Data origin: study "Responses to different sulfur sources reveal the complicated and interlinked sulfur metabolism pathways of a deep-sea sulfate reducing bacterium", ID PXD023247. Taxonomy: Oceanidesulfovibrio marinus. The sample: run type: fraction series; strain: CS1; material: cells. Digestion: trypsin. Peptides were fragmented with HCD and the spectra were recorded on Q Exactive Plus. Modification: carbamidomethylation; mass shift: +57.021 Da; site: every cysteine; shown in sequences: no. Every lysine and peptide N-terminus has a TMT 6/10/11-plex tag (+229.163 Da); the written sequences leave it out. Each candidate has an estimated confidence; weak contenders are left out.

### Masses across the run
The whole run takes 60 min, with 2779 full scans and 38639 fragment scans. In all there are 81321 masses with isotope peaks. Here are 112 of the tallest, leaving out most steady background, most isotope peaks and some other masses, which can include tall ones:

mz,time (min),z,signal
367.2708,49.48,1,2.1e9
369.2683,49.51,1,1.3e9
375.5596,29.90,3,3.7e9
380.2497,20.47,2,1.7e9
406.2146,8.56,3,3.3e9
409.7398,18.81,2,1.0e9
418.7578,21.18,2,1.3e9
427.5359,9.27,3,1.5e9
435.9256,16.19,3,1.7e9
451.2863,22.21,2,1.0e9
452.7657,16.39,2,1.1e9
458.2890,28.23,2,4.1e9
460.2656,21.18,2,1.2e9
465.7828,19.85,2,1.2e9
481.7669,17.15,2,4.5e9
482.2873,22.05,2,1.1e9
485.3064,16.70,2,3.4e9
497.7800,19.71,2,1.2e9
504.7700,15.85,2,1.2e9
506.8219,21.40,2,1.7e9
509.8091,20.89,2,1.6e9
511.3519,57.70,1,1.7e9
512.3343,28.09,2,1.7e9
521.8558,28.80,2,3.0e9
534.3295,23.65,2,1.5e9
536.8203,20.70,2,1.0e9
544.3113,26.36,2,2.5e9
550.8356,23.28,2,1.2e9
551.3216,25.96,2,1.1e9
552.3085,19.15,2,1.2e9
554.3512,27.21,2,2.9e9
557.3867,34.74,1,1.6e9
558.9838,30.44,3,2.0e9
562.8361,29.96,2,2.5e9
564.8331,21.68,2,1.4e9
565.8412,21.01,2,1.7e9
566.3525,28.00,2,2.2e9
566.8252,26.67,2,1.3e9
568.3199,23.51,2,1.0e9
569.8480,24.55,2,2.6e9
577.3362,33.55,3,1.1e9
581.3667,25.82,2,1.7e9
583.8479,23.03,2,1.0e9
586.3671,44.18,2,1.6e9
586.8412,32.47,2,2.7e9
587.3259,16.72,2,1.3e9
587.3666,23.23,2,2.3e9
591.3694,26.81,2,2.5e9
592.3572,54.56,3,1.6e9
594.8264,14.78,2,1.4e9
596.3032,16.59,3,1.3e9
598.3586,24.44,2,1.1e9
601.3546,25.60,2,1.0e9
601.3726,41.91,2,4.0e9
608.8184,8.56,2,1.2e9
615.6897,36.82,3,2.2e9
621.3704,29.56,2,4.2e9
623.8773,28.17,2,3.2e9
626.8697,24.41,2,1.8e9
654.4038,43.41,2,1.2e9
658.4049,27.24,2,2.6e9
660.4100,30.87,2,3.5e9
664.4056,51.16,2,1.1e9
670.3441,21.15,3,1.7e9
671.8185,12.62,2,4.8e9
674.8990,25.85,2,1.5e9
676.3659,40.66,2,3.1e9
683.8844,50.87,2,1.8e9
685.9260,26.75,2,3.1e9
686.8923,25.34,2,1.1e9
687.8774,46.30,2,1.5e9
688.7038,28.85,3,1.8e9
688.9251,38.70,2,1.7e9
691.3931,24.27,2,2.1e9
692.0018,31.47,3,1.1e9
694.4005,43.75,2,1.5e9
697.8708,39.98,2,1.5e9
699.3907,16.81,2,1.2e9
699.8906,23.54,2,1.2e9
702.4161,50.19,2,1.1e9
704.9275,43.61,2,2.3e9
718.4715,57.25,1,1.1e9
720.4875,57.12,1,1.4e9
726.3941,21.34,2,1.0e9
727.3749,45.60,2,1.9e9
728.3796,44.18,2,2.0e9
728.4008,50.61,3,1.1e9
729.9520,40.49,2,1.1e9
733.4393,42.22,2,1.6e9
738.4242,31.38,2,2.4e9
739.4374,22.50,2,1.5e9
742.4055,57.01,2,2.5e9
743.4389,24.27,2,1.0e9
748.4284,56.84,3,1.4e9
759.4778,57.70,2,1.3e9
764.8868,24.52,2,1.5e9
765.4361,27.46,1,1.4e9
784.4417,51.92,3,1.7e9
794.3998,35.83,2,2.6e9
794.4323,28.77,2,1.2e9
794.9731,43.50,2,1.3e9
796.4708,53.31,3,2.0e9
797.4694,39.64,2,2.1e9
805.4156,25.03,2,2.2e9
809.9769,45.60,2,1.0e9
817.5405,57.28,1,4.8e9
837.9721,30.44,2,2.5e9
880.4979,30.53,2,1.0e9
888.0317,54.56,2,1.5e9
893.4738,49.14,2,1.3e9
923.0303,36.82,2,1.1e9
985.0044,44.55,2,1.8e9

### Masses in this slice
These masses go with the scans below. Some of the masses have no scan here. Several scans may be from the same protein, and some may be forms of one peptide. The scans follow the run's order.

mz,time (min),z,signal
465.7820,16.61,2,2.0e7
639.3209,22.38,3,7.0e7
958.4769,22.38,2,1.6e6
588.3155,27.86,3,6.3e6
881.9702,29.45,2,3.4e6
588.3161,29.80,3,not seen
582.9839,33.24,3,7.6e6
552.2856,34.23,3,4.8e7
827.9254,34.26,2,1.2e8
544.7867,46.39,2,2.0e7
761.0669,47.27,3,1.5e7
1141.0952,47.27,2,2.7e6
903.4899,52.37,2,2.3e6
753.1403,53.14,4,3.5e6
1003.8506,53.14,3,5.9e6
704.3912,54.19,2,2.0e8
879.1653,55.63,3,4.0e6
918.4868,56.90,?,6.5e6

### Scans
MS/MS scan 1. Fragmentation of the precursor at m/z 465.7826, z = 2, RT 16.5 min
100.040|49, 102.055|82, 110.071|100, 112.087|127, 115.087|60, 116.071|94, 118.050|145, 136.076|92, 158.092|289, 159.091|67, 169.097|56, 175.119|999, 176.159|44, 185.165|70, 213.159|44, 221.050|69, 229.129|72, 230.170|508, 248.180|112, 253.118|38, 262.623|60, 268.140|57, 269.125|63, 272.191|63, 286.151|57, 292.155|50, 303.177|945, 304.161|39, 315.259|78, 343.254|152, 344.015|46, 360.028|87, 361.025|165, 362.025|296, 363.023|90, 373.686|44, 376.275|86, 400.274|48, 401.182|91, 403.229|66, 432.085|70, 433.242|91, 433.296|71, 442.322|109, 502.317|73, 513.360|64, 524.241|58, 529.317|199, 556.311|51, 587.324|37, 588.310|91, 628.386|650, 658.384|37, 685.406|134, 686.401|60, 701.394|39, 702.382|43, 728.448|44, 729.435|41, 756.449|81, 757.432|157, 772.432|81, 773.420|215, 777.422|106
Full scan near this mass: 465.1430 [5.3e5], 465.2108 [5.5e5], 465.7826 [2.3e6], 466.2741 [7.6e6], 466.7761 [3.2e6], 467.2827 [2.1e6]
Top hit: LVADGAR
Probability correct: 0.95
Protein: Acyl-CoA dehydrogenase (E8L03_08910, A0ABX6NEM8)
Marked peaks:
175.119 → y_1
303.177 → y_3
588.310 → y_6
343.254 → b_1
442.322 → b_2
513.360 → b_3
628.386 → b_4
685.406 → b_5
756.449 → b_6
158.092 → y_1-NH3
229.129 → y_2-NH3
286.151 → y_3-NH3
401.182 → y_4-NH3
315.259 → a_1
728.448 → a_6
112.087 → imm R-NH3
230.170 → whole tag

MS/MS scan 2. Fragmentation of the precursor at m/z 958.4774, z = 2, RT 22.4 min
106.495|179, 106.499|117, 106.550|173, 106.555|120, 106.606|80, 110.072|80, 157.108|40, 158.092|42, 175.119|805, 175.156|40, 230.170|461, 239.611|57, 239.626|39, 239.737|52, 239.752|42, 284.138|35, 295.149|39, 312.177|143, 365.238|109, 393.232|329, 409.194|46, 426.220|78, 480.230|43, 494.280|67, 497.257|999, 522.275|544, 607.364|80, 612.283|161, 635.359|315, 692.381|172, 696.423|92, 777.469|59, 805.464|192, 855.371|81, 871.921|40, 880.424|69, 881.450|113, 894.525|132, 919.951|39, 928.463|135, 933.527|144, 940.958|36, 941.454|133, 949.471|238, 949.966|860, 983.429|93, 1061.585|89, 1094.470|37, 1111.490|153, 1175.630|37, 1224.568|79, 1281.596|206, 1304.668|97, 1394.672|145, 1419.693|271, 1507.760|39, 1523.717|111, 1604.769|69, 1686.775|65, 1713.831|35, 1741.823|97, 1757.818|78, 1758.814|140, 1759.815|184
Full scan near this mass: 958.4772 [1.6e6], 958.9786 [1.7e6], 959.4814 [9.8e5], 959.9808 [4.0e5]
Top hit: YELGLQQNEDANHR
Probability correct: 0.99
Protein: Acyl-CoA dehydrogenase (E8L03_08910, A0ABX6NEM8)
Marked peaks:
175.119 → y_1
312.177 → y_2
426.220 → y_3
497.257 → y_4
612.283 → y_5
855.371 → y_7
983.429 → y_8
1111.490 → y_9
1224.568 → y_10
1281.596 → y_11
1394.672 → y_12
1523.717 → y_13
393.232 → b_1
522.275 → b_2
635.359 → b_3
692.381 → b_4
805.464 → b_5
933.527 → b_6
1061.585 → b_7
1175.630 → b_8
1304.668 → b_9
1419.693 → b_10
1604.769 → b_12
1741.823 → b_13
157.108 → y_1-H2O
158.092 → y_1-NH3
295.149 → y_2-NH3
409.194 → y_3-NH3
480.230 → y_4-NH3
1094.470 → y_9-NH3
365.238 → a_1
494.280 → a_2
607.364 → a_3
777.469 → a_5
1713.831 → a_13
949.471 → precursor-H2O 2+
949.966 → precursor-NH3 2+
110.072 → imm H
230.170 → whole tag

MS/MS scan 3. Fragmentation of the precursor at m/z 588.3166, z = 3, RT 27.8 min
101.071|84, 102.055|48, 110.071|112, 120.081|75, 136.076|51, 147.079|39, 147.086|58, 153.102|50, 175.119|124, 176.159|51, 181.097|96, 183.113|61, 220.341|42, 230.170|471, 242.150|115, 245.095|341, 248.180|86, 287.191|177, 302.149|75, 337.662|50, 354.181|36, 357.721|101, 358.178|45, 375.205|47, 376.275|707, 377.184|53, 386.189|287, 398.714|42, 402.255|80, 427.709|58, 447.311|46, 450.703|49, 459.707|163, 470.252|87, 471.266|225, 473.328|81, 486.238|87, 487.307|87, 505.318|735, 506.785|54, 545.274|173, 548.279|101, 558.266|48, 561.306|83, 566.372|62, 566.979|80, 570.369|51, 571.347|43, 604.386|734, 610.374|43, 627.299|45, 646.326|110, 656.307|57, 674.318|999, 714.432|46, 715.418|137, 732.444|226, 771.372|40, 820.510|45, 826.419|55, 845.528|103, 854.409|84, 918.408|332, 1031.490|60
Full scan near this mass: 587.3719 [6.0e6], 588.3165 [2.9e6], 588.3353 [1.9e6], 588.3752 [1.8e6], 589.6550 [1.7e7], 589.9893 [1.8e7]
Top hit: EGEEPM(+15.99)LQVEK
Probability correct: 0.98
Protein: Acyl-CoA dehydrogenase (E8L03_08910, A0ABX6NEM8)
Marked peaks:
376.275 → y_1
505.318 → y_2
604.386 → y_3
732.444 → y_4
845.528 → y_5
545.274 → b_3
674.318 → b_4
771.372 → b_5
918.408 → b_6
1031.490 → b_7
487.307 → y_2-H2O
714.432 → y_4-H2O
715.418 → y_4-NH3
357.721 → y_4-H2O 2+
656.307 → b_4-H2O
854.409 → b_6-CH4SO
646.326 → a_4
566.979 → precursor-CH4SO 3+
242.150 → LQ internal
245.095 → PM(+15.99) internal
358.178 → PM(+15.99)L internal
486.238 → PM(+15.99)LQ internal
101.071 → imm Q
102.055 → imm E
230.170 → whole tag

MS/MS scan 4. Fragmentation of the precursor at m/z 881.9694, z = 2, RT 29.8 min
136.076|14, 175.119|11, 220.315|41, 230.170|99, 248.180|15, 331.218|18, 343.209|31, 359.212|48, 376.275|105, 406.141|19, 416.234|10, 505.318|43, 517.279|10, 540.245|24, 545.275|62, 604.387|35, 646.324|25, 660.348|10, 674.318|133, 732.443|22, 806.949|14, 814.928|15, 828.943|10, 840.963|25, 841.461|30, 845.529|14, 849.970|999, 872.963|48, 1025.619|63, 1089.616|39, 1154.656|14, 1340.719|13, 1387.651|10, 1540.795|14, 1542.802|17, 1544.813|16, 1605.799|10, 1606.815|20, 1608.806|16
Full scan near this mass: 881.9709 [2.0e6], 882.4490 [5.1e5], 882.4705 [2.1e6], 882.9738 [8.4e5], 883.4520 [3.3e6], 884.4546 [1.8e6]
The same neutral mass as scan 3, in a different charge state, but 2 min later. The peaks in common include that scan's b_3, b_4, y_1, y_2, y_3, y_4 and y_5.
Top hit: EGEEPM(+15.99)LQVEK
Probability correct: 0.99
Protein: Acyl-CoA dehydrogenase (E8L03_08910, A0ABX6NEM8)
Marked peaks:
376.275 → y_1
505.318 → y_2
604.387 → y_3
732.443 → y_4
845.529 → y_5
1089.616 → y_7
359.212 → b_1
416.234 → b_2
545.275 → b_3
674.318 → b_4
1387.651 → b_10
1025.619 → y_7-CH4SO
1154.656 → y_8-CH4SO
1340.719 → y_10-CH4SO
331.218 → a_1
517.279 → a_3
646.324 → a_4
849.970 → precursor-CH4SO 2+
872.963 → precursor-H2O 2+
230.170 → whole tag

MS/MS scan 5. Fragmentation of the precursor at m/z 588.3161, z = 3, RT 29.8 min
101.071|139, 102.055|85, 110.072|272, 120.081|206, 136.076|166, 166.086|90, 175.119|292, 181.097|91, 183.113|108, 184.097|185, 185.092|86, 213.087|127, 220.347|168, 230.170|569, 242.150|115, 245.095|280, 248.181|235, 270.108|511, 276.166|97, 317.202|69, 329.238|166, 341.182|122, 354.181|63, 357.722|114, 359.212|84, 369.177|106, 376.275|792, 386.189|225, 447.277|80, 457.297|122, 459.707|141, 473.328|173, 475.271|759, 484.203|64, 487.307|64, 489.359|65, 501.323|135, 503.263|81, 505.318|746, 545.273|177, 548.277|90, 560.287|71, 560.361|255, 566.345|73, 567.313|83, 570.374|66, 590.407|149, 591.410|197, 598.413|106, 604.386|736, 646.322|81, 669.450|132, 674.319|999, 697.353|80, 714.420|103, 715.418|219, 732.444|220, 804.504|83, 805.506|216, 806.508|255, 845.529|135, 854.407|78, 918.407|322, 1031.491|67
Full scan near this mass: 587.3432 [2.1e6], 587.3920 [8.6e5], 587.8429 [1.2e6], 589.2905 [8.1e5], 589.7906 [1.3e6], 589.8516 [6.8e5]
The same precursor as scan 3, but 2 min later. The peaks in common include that scan's b_4, b_6, b_7, y_1, y_2, y_3, y_4 and y_5.
Top hit: EGEEPM(+15.99)LQVEK
Probability correct: 0.99
Protein: Acyl-CoA dehydrogenase (E8L03_08910, A0ABX6NEM8)
Marked peaks:
376.275 → y_1
505.318 → y_2
604.386 → y_3
732.444 → y_4
845.529 → y_5
359.212 → b_1
545.273 → b_3
674.319 → b_4
918.407 → b_6
1031.491 → b_7
487.307 → y_2-H2O
715.418 → y_4-NH3
357.722 → y_4-H2O 2+
854.407 → b_6-CH4SO
646.322 → a_4
101.071 → imm Q
102.055 → imm E
230.170 → whole tag

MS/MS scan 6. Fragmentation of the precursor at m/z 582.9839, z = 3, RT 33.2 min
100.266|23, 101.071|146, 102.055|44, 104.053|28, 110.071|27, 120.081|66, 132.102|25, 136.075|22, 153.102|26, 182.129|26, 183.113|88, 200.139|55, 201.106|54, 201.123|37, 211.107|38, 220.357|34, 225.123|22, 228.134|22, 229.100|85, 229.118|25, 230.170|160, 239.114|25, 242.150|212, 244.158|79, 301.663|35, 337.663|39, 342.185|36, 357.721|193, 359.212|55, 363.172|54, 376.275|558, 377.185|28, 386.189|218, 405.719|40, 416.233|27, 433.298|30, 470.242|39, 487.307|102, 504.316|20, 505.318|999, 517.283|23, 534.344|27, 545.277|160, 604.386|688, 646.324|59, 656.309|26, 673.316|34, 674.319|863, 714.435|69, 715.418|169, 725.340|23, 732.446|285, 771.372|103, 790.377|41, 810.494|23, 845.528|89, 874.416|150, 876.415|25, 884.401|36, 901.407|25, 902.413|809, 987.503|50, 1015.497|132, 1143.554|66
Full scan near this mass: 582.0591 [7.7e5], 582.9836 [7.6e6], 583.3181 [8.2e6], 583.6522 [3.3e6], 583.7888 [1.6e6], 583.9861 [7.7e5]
Against scan 4, this peptide measures about 15.99 Da lighter. The peaks in common include that scan's b_2, b_3, b_4, y_1, y_2, y_3, y_4 and y_5.
Top hit: EGEEPMLQVEK
Probability correct: 0.99
Protein: Acyl-CoA dehydrogenase (E8L03_08910, A0ABX6NEM8)
Marked peaks:
376.275 → y_1
505.318 → y_2
604.386 → y_3
732.446 → y_4
845.528 → y_5
359.212 → b_1
416.233 → b_2
545.277 → b_3
674.319 → b_4
771.372 → b_5
902.413 → b_6
1015.497 → b_7
1143.554 → b_8
487.307 → y_2-H2O
244.158 → y_2-H2O 2+
714.435 → y_4-H2O
715.418 → y_4-NH3
357.721 → y_4-H2O 2+
656.309 → b_4-H2O
884.401 → b_6-H2O
517.283 → a_3
646.324 → a_4
874.416 → a_6
987.503 → a_7
200.139 → QV-CO internal
201.106 → PM-CO internal
201.123 → VE-CO internal
211.107 → VE-H2O internal
228.134 → QV internal
229.100 → PM internal
229.118 → VE internal
242.150 → LQ internal
342.185 → PML internal
470.242 → PMLQ internal
101.071 → imm Q
102.055 → imm E
104.053 → imm M
230.170 → whole tag

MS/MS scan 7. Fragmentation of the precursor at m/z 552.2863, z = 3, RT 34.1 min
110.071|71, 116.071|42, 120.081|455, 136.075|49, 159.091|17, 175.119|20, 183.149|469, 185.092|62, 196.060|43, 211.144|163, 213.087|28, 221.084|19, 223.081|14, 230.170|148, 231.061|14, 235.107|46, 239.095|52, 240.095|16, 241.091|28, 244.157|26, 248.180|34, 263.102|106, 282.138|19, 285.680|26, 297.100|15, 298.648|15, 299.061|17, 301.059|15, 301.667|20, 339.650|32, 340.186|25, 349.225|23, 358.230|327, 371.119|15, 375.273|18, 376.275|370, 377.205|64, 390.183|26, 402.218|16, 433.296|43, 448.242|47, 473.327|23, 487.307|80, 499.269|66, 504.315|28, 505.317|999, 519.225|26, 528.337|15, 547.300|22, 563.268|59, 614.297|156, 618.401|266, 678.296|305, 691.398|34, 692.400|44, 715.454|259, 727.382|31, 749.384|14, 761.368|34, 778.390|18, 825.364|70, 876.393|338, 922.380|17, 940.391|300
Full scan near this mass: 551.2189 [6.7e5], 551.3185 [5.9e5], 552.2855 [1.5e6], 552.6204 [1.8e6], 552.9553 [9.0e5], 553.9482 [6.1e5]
Top hit: M(+15.99)ADDFDPIEK
Probability correct: 0.99
Protein: Acyl-CoA dehydrogenase (E8L03_08910, A0ABX6NEM8)
Marked peaks:
376.275 → y_1
505.317 → y_2
618.401 → y_3
715.454 → y_4
358.230 → y_4 2+
377.205 → b_1
448.242 → b_2
563.268 → b_3
678.296 → b_4
825.364 → b_5
940.391 → b_6
487.307 → y_2-H2O
244.157 → y_2-H2O 2+
349.225 → y_4-H2O 2+
499.269 → b_3-CH4SO
614.297 → b_4-CH4SO
761.368 → b_5-CH4SO
876.393 → b_6-CH4SO
922.380 → b_6-H2O
183.149 → PI-CO internal
185.092 → DP-CO internal
211.144 → PI internal
213.087 → DP internal
231.061 → DD internal
235.107 → DF-CO internal
263.102 → DF internal
340.186 → PIE internal
120.081 → imm F
230.170 → whole tag

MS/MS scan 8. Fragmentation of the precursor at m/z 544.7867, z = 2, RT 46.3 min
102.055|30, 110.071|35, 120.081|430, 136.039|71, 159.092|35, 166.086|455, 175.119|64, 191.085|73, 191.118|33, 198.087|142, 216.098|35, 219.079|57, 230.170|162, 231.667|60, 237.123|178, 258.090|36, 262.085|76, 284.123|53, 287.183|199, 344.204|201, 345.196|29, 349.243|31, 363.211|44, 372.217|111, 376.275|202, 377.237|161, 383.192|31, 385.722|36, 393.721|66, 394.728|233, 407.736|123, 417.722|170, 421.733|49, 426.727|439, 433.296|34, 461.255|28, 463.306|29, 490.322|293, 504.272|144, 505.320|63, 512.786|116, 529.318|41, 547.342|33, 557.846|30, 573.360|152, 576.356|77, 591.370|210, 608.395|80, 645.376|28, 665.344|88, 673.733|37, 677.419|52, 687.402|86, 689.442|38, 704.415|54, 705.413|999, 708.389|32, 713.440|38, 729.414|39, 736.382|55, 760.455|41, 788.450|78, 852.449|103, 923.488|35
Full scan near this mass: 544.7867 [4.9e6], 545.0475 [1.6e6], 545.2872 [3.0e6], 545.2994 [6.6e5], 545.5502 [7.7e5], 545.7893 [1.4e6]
Top hit: FITNM(+15.99)AF
Probability correct: 0.99
Protein: Acyl-CoA dehydrogenase (E8L03_08910, A0ABX6NEM8)
Marked peaks:
166.086 → y_1
237.123 → y_2
377.237 → b_1
490.322 → b_2
591.370 → b_3
705.413 → b_4
852.449 → b_5
923.488 → b_6
573.360 → b_3-H2O
687.402 → b_4-H2O
788.450 → b_5-CH4SO
349.243 → a_1
677.419 → a_4
512.786 → precursor-CH4SO 2+
191.085 → M(+15.99)A-CO internal
198.087 → TN-H2O internal
216.098 → TN internal
219.079 → M(+15.99)A internal
262.085 → NM(+15.99) internal
120.081 → imm F
230.170 → whole tag

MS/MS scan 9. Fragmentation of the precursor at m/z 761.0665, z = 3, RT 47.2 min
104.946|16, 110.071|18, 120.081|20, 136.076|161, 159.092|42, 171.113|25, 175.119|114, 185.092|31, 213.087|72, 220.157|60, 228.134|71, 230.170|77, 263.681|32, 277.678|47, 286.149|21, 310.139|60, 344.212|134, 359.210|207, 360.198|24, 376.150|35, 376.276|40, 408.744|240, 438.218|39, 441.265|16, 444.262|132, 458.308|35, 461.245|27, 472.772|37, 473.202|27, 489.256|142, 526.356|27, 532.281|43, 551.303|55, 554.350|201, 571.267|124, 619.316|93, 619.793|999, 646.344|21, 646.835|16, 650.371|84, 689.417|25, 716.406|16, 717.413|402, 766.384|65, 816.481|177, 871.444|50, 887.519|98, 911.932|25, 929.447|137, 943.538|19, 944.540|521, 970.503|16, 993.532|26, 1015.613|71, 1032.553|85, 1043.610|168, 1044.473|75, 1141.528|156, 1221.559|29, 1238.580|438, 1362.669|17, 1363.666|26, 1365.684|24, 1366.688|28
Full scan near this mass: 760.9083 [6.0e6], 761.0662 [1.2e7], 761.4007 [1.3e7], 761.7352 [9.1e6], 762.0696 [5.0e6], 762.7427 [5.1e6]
Top hit: NPLYVAGVPPDYFSATGQR
Probability correct: 0.99
Protein: 4-alpha-glucanotransferase (malQ, A0A6P1ZKN4)
Marked peaks:
175.119 → y_1
360.198 → y_3
461.245 → y_4
532.281 → y_5
619.316 → y_6
766.384 → y_7
929.447 → y_8
1044.473 → y_9
1141.528 → y_10
571.267 → y_10 2+
1238.580 → y_11
619.793 → y_11 2+
344.212 → b_1
441.265 → b_2
554.350 → b_3
717.413 → b_4
816.481 → b_5
887.519 → b_6
944.540 → b_7
1043.610 → b_8
286.149 → y_2-NH3
1221.559 → y_11-NH3
526.356 → a_3
689.417 → a_4
1015.613 → a_8
171.113 → VA internal
185.092 → PD-CO internal
213.087 → PD internal
228.134 → VAG internal
310.139 → PPD internal
376.150 → PDY internal
473.202 → PPDY internal
120.081 → imm F
136.076 → imm Y
230.170 → whole tag

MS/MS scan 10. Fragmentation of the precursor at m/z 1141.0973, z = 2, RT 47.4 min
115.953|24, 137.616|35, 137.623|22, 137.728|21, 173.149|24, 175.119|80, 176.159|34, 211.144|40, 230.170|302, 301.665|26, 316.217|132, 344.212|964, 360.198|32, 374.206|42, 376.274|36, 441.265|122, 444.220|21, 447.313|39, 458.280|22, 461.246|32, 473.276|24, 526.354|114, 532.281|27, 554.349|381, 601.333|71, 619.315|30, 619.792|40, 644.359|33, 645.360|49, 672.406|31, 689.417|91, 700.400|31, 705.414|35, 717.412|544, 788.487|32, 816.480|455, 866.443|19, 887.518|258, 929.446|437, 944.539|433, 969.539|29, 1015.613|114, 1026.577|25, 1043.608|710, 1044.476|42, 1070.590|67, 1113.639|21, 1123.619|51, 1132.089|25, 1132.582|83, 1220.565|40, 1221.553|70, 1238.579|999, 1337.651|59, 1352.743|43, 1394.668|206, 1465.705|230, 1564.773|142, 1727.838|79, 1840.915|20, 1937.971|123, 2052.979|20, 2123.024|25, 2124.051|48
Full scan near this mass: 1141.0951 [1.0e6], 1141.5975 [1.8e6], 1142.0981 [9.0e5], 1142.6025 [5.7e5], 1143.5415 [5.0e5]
Same neutral mass as scan 9, at another charge and at about the same time. The peaks in common include that scan's y_3, y_4, y_5, y_6, y_8, y_9, y_11 and y_11 2+.
Top hit: NPLYVAGVPPDYFSATGQR
Probability correct: 0.99
Protein: 4-alpha-glucanotransferase (malQ, A0A6P1ZKN4)
Marked peaks:
175.119 → y_1
360.198 → y_3
461.246 → y_4
532.281 → y_5
619.315 → y_6
929.446 → y_8
1044.476 → y_9
1238.579 → y_11
619.792 → y_11 2+
1337.651 → y_12
1394.668 → y_13
1465.705 → y_14
1564.773 → y_15
1727.838 → y_16
1840.915 → y_17
1937.971 → y_18
344.212 → b_1
441.265 → b_2
554.349 → b_3
717.412 → b_4
816.480 → b_5
887.518 → b_6
944.539 → b_7
1043.608 → b_8
1352.743 → b_11
444.220 → y_4-NH3
1220.565 → y_11-H2O
1221.553 → y_11-NH3
1026.577 → b_8-NH3
316.217 → a_1
526.354 → a_3
689.417 → a_4
788.487 → a_5
1015.613 → a_8
1132.089 → precursor-H2O 2+
1132.582 → precursor-NH3 2+
211.144 → PL internal
374.206 → PLY internal
473.276 → PLYV internal
601.333 → PLYVAG internal
230.170 → whole tag

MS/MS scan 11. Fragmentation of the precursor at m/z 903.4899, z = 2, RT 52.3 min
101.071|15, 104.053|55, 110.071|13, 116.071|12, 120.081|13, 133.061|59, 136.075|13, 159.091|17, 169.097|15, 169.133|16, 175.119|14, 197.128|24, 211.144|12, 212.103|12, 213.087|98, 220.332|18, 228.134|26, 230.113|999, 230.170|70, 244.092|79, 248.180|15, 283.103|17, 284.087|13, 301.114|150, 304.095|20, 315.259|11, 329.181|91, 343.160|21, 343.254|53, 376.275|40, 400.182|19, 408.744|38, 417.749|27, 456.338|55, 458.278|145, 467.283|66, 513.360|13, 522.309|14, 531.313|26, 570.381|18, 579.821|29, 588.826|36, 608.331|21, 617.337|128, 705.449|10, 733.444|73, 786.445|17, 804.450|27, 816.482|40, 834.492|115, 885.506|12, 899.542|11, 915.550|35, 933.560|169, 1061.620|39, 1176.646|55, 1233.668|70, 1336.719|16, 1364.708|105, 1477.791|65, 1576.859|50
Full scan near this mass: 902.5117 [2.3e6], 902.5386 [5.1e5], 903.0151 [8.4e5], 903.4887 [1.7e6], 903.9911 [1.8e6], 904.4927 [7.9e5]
Top hit: IIGGYTVQDGMIVPN
Probability correct: 0.99
Protein: Acyl-CoA dehydrogenase (E8L03_08910, A0ABX6NEM8)
Marked peaks:
133.061 → y_1
230.113 → y_2
329.181 → y_3
343.254 → b_1
456.338 → b_2
513.360 → b_3
570.381 → b_4
733.444 → b_5
834.492 → b_6
933.560 → b_7
1061.620 → b_8
1176.646 → b_9
1233.668 → b_10
1364.708 → b_11
1477.791 → b_12
1576.859 → b_13
212.103 → y_2-H2O
213.087 → y_2-NH3
816.482 → b_6-H2O
915.550 → b_7-H2O
315.259 → a_1
705.449 → a_5
1336.719 → a_11
169.133 → VP-CO internal
197.128 → VP internal
228.134 → VQ internal
244.092 → QD internal
301.114 → QDG internal
304.095 → DGM internal
343.160 → VQD internal
400.182 → VQDG internal
101.071 → imm Q
104.053 → imm M
136.075 → imm Y
230.170 → whole tag

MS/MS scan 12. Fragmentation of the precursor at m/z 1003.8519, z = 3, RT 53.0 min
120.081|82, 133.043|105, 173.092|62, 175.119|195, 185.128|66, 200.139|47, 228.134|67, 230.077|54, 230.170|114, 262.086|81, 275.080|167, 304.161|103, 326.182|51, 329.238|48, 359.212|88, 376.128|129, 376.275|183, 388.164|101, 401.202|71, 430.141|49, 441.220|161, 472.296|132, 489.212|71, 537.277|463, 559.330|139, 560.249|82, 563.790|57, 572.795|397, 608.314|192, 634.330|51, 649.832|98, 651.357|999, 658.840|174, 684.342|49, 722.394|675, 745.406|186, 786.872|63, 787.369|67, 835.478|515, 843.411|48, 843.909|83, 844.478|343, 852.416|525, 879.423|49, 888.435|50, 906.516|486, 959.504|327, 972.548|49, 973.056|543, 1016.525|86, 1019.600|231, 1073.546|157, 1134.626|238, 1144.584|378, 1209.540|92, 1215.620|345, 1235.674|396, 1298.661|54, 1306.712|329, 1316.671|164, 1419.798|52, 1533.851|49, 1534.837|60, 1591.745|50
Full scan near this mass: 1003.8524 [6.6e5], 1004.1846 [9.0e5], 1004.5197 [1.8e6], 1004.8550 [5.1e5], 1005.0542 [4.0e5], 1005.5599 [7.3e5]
Top hit: ELSWVDGGAATCNLATDLALAPIHER
Probability correct: 0.99
Protein: Acyl-CoA dehydrogenase (E8L03_08910, A0ABX6NEM8)
Marked peaks:
175.119 → y_1
304.161 → y_2
441.220 → y_3
651.357 → y_5
326.182 → y_5 2+
722.394 → y_6
835.478 → y_7
906.516 → y_8
1019.600 → y_9
1134.626 → y_10
1235.674 → y_11
1306.712 → y_12
1419.798 → y_13
1533.851 → y_14
359.212 → b_1
472.296 → b_2
559.330 → b_3
745.406 → b_4
844.478 → b_5
959.504 → b_6
1016.525 → b_7
1073.546 → b_8
1144.584 → b_9
1215.620 → b_10
1316.671 → b_11
537.277 → y_4-NH3
634.330 → y_5-NH3
1298.661 → b_11-H2O
173.092 → AT internal
185.128 → LA internal
200.139 → NL-CO internal
228.134 → NL internal
230.077 → DGG internal
262.086 → TC internal
275.080 → CN internal
376.128 → TCN internal
388.164 → CNL internal
401.202 → LATD internal
489.212 → TCNL internal
133.043 → imm C(cam)
230.170 → whole tag

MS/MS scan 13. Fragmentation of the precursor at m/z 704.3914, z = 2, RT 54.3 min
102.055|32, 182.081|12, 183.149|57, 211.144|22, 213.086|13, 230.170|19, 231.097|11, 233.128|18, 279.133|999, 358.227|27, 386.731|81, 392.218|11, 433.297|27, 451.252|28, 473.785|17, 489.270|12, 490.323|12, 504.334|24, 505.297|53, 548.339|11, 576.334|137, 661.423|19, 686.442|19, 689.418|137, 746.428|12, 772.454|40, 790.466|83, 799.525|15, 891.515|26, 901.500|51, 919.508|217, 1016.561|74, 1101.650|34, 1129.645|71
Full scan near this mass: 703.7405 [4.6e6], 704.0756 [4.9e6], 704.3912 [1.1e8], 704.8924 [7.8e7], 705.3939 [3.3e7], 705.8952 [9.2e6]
Top hit: GAFALTEPLPY
Probability correct: 0.99
Protein: Acyl-CoA dehydrogenase (E8L03_08910, A0ABX6NEM8)
Marked peaks:
182.081 → y_1
279.133 → y_2
392.218 → y_3
489.270 → y_4
358.227 → b_2
505.297 → b_3
576.334 → b_4
689.418 → b_5
790.466 → b_6
919.508 → b_7
1016.561 → b_8
1129.645 → b_9
772.454 → b_6-H2O
901.500 → b_7-H2O
548.339 → a_4
661.423 → a_5
891.515 → a_7
1101.650 → a_9
183.149 → PL-CO internal
211.144 → PL internal
213.086 → TE-H2O internal
231.097 → TE internal
102.055 → imm E
230.170 → whole tag

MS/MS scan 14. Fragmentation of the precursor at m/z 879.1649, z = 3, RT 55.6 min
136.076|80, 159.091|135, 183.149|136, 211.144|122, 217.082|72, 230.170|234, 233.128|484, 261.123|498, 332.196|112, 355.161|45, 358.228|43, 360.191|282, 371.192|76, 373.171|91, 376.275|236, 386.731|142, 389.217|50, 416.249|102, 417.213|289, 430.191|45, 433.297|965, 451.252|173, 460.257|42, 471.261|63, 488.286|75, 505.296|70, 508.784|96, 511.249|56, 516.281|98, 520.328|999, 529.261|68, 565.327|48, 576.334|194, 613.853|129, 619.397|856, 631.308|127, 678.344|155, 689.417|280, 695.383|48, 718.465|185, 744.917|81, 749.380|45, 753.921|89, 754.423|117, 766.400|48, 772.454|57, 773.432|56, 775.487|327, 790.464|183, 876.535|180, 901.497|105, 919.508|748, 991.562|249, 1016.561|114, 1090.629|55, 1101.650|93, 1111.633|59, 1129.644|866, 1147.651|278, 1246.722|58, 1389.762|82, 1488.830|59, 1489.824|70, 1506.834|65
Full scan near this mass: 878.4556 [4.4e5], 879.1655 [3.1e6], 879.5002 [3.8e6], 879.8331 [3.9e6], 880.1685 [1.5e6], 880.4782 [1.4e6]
Relative to scan 13, the neutral mass is about 1227.70 Da heavier. The peaks in common include that scan's b_2, b_3, b_4, b_5, b_6, b_7, b_8 and b_9. Shifted by that mass: that scan's y_2 to 1506.834 (y_13 here).
Top hit: GAFALTEPLPYVGVDTGVVSGK
Probability correct: 0.99
Protein: Acyl-CoA dehydrogenase (E8L03_08910, A0ABX6NEM8)
Marked peaks:
376.275 → y_1
433.297 → y_2
520.328 → y_3
619.397 → y_4
718.465 → y_5
775.487 → y_6
876.535 → y_7
991.562 → y_8
1090.629 → y_9
1147.651 → y_10
1246.722 → y_11
1506.834 → y_13
753.921 → y_13 2+
358.228 → b_2
505.296 → b_3
576.334 → b_4
689.417 → b_5
790.464 → b_6
919.508 → b_7
1016.561 → b_8
1129.644 → b_9
1389.762 → b_11
1488.830 → b_12
565.327 → y_10-H2O 2+
744.917 → y_13-H2O 2+
772.454 → b_6-H2O
901.497 → b_7-H2O
1111.633 → b_9-H2O
1101.650 → a_9
183.149 → PL-CO internal
211.144 → PL internal
217.082 → DT internal
233.128 → PY-CO internal
261.123 → PY internal
332.196 → FAL internal
360.191 → PYV internal
371.192 → VGVD internal
373.171 → GVDT internal
417.213 → PYVG internal
471.261 → PLPY internal
516.281 → PYVGV internal
631.308 → PYVGVD internal
136.076 → imm Y
230.170 → whole tag
754.423 → y_13 2+ isotope
1489.824 → b_12 isotope

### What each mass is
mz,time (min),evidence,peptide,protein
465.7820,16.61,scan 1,LVADGAR,Acyl-CoA dehydrogenase (A0ABX6NEM8)
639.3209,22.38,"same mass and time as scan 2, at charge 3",YELGLQQNEDANHR,Acyl-CoA dehydrogenase (A0ABX6NEM8)
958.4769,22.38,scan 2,YELGLQQNEDANHR,Acyl-CoA dehydrogenase (A0ABX6NEM8)
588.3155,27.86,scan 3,EGEEPM(+15.99)LQVEK,Acyl-CoA dehydrogenase (A0ABX6NEM8)
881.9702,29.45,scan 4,EGEEPM(+15.99)LQVEK,Acyl-CoA dehydrogenase (A0ABX6NEM8)
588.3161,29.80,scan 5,EGEEPM(+15.99)LQVEK,Acyl-CoA dehydrogenase (A0ABX6NEM8)
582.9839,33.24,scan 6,EGEEPMLQVEK,Acyl-CoA dehydrogenase (A0ABX6NEM8)
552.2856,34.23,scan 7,M(+15.99)ADDFDPIEK,Acyl-CoA dehydrogenase (A0ABX6NEM8)
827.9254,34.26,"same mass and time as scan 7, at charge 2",M(+15.99)ADDFDPIEK,Acyl-CoA dehydrogenase (A0ABX6NEM8)
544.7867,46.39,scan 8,FITNM(+15.99)AF,Acyl-CoA dehydrogenase (A0ABX6NEM8)
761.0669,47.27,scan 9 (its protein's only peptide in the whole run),NPLYVAGVPPDYFSATGQR,malQ (rests on one peptide)
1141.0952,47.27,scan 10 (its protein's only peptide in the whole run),NPLYVAGVPPDYFSATGQR,malQ (rests on one peptide)
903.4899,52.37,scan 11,IIGGYTVQDGMIVPN,Acyl-CoA dehydrogenase (A0ABX6NEM8)
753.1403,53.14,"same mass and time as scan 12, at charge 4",ELSWVDGGAATCNLATDLALAPIHER,Acyl-CoA dehydrogenase (A0ABX6NEM8)
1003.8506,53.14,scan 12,ELSWVDGGAATCNLATDLALAPIHER,Acyl-CoA dehydrogenase (A0ABX6NEM8)
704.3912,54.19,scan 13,GAFALTEPLPY,Acyl-CoA dehydrogenase (A0ABX6NEM8)
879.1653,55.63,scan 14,GAFALTEPLPYVGVDTGVVSGK,Acyl-CoA dehydrogenase (A0ABX6NEM8)
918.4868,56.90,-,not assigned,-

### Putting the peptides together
- Scans 1, 2, 3, 4, 5, 6, 7, 8, 11, 12, 13 and 14: 9 peptides of Acyl-CoA dehydrogenase (E8L03_08910, A0ABX6NEM8). These scans cover residues 43-49, 97-122, 149-170, 178-188, 192-198, 259-273, 326-339 and 360-369 of its 700 residues.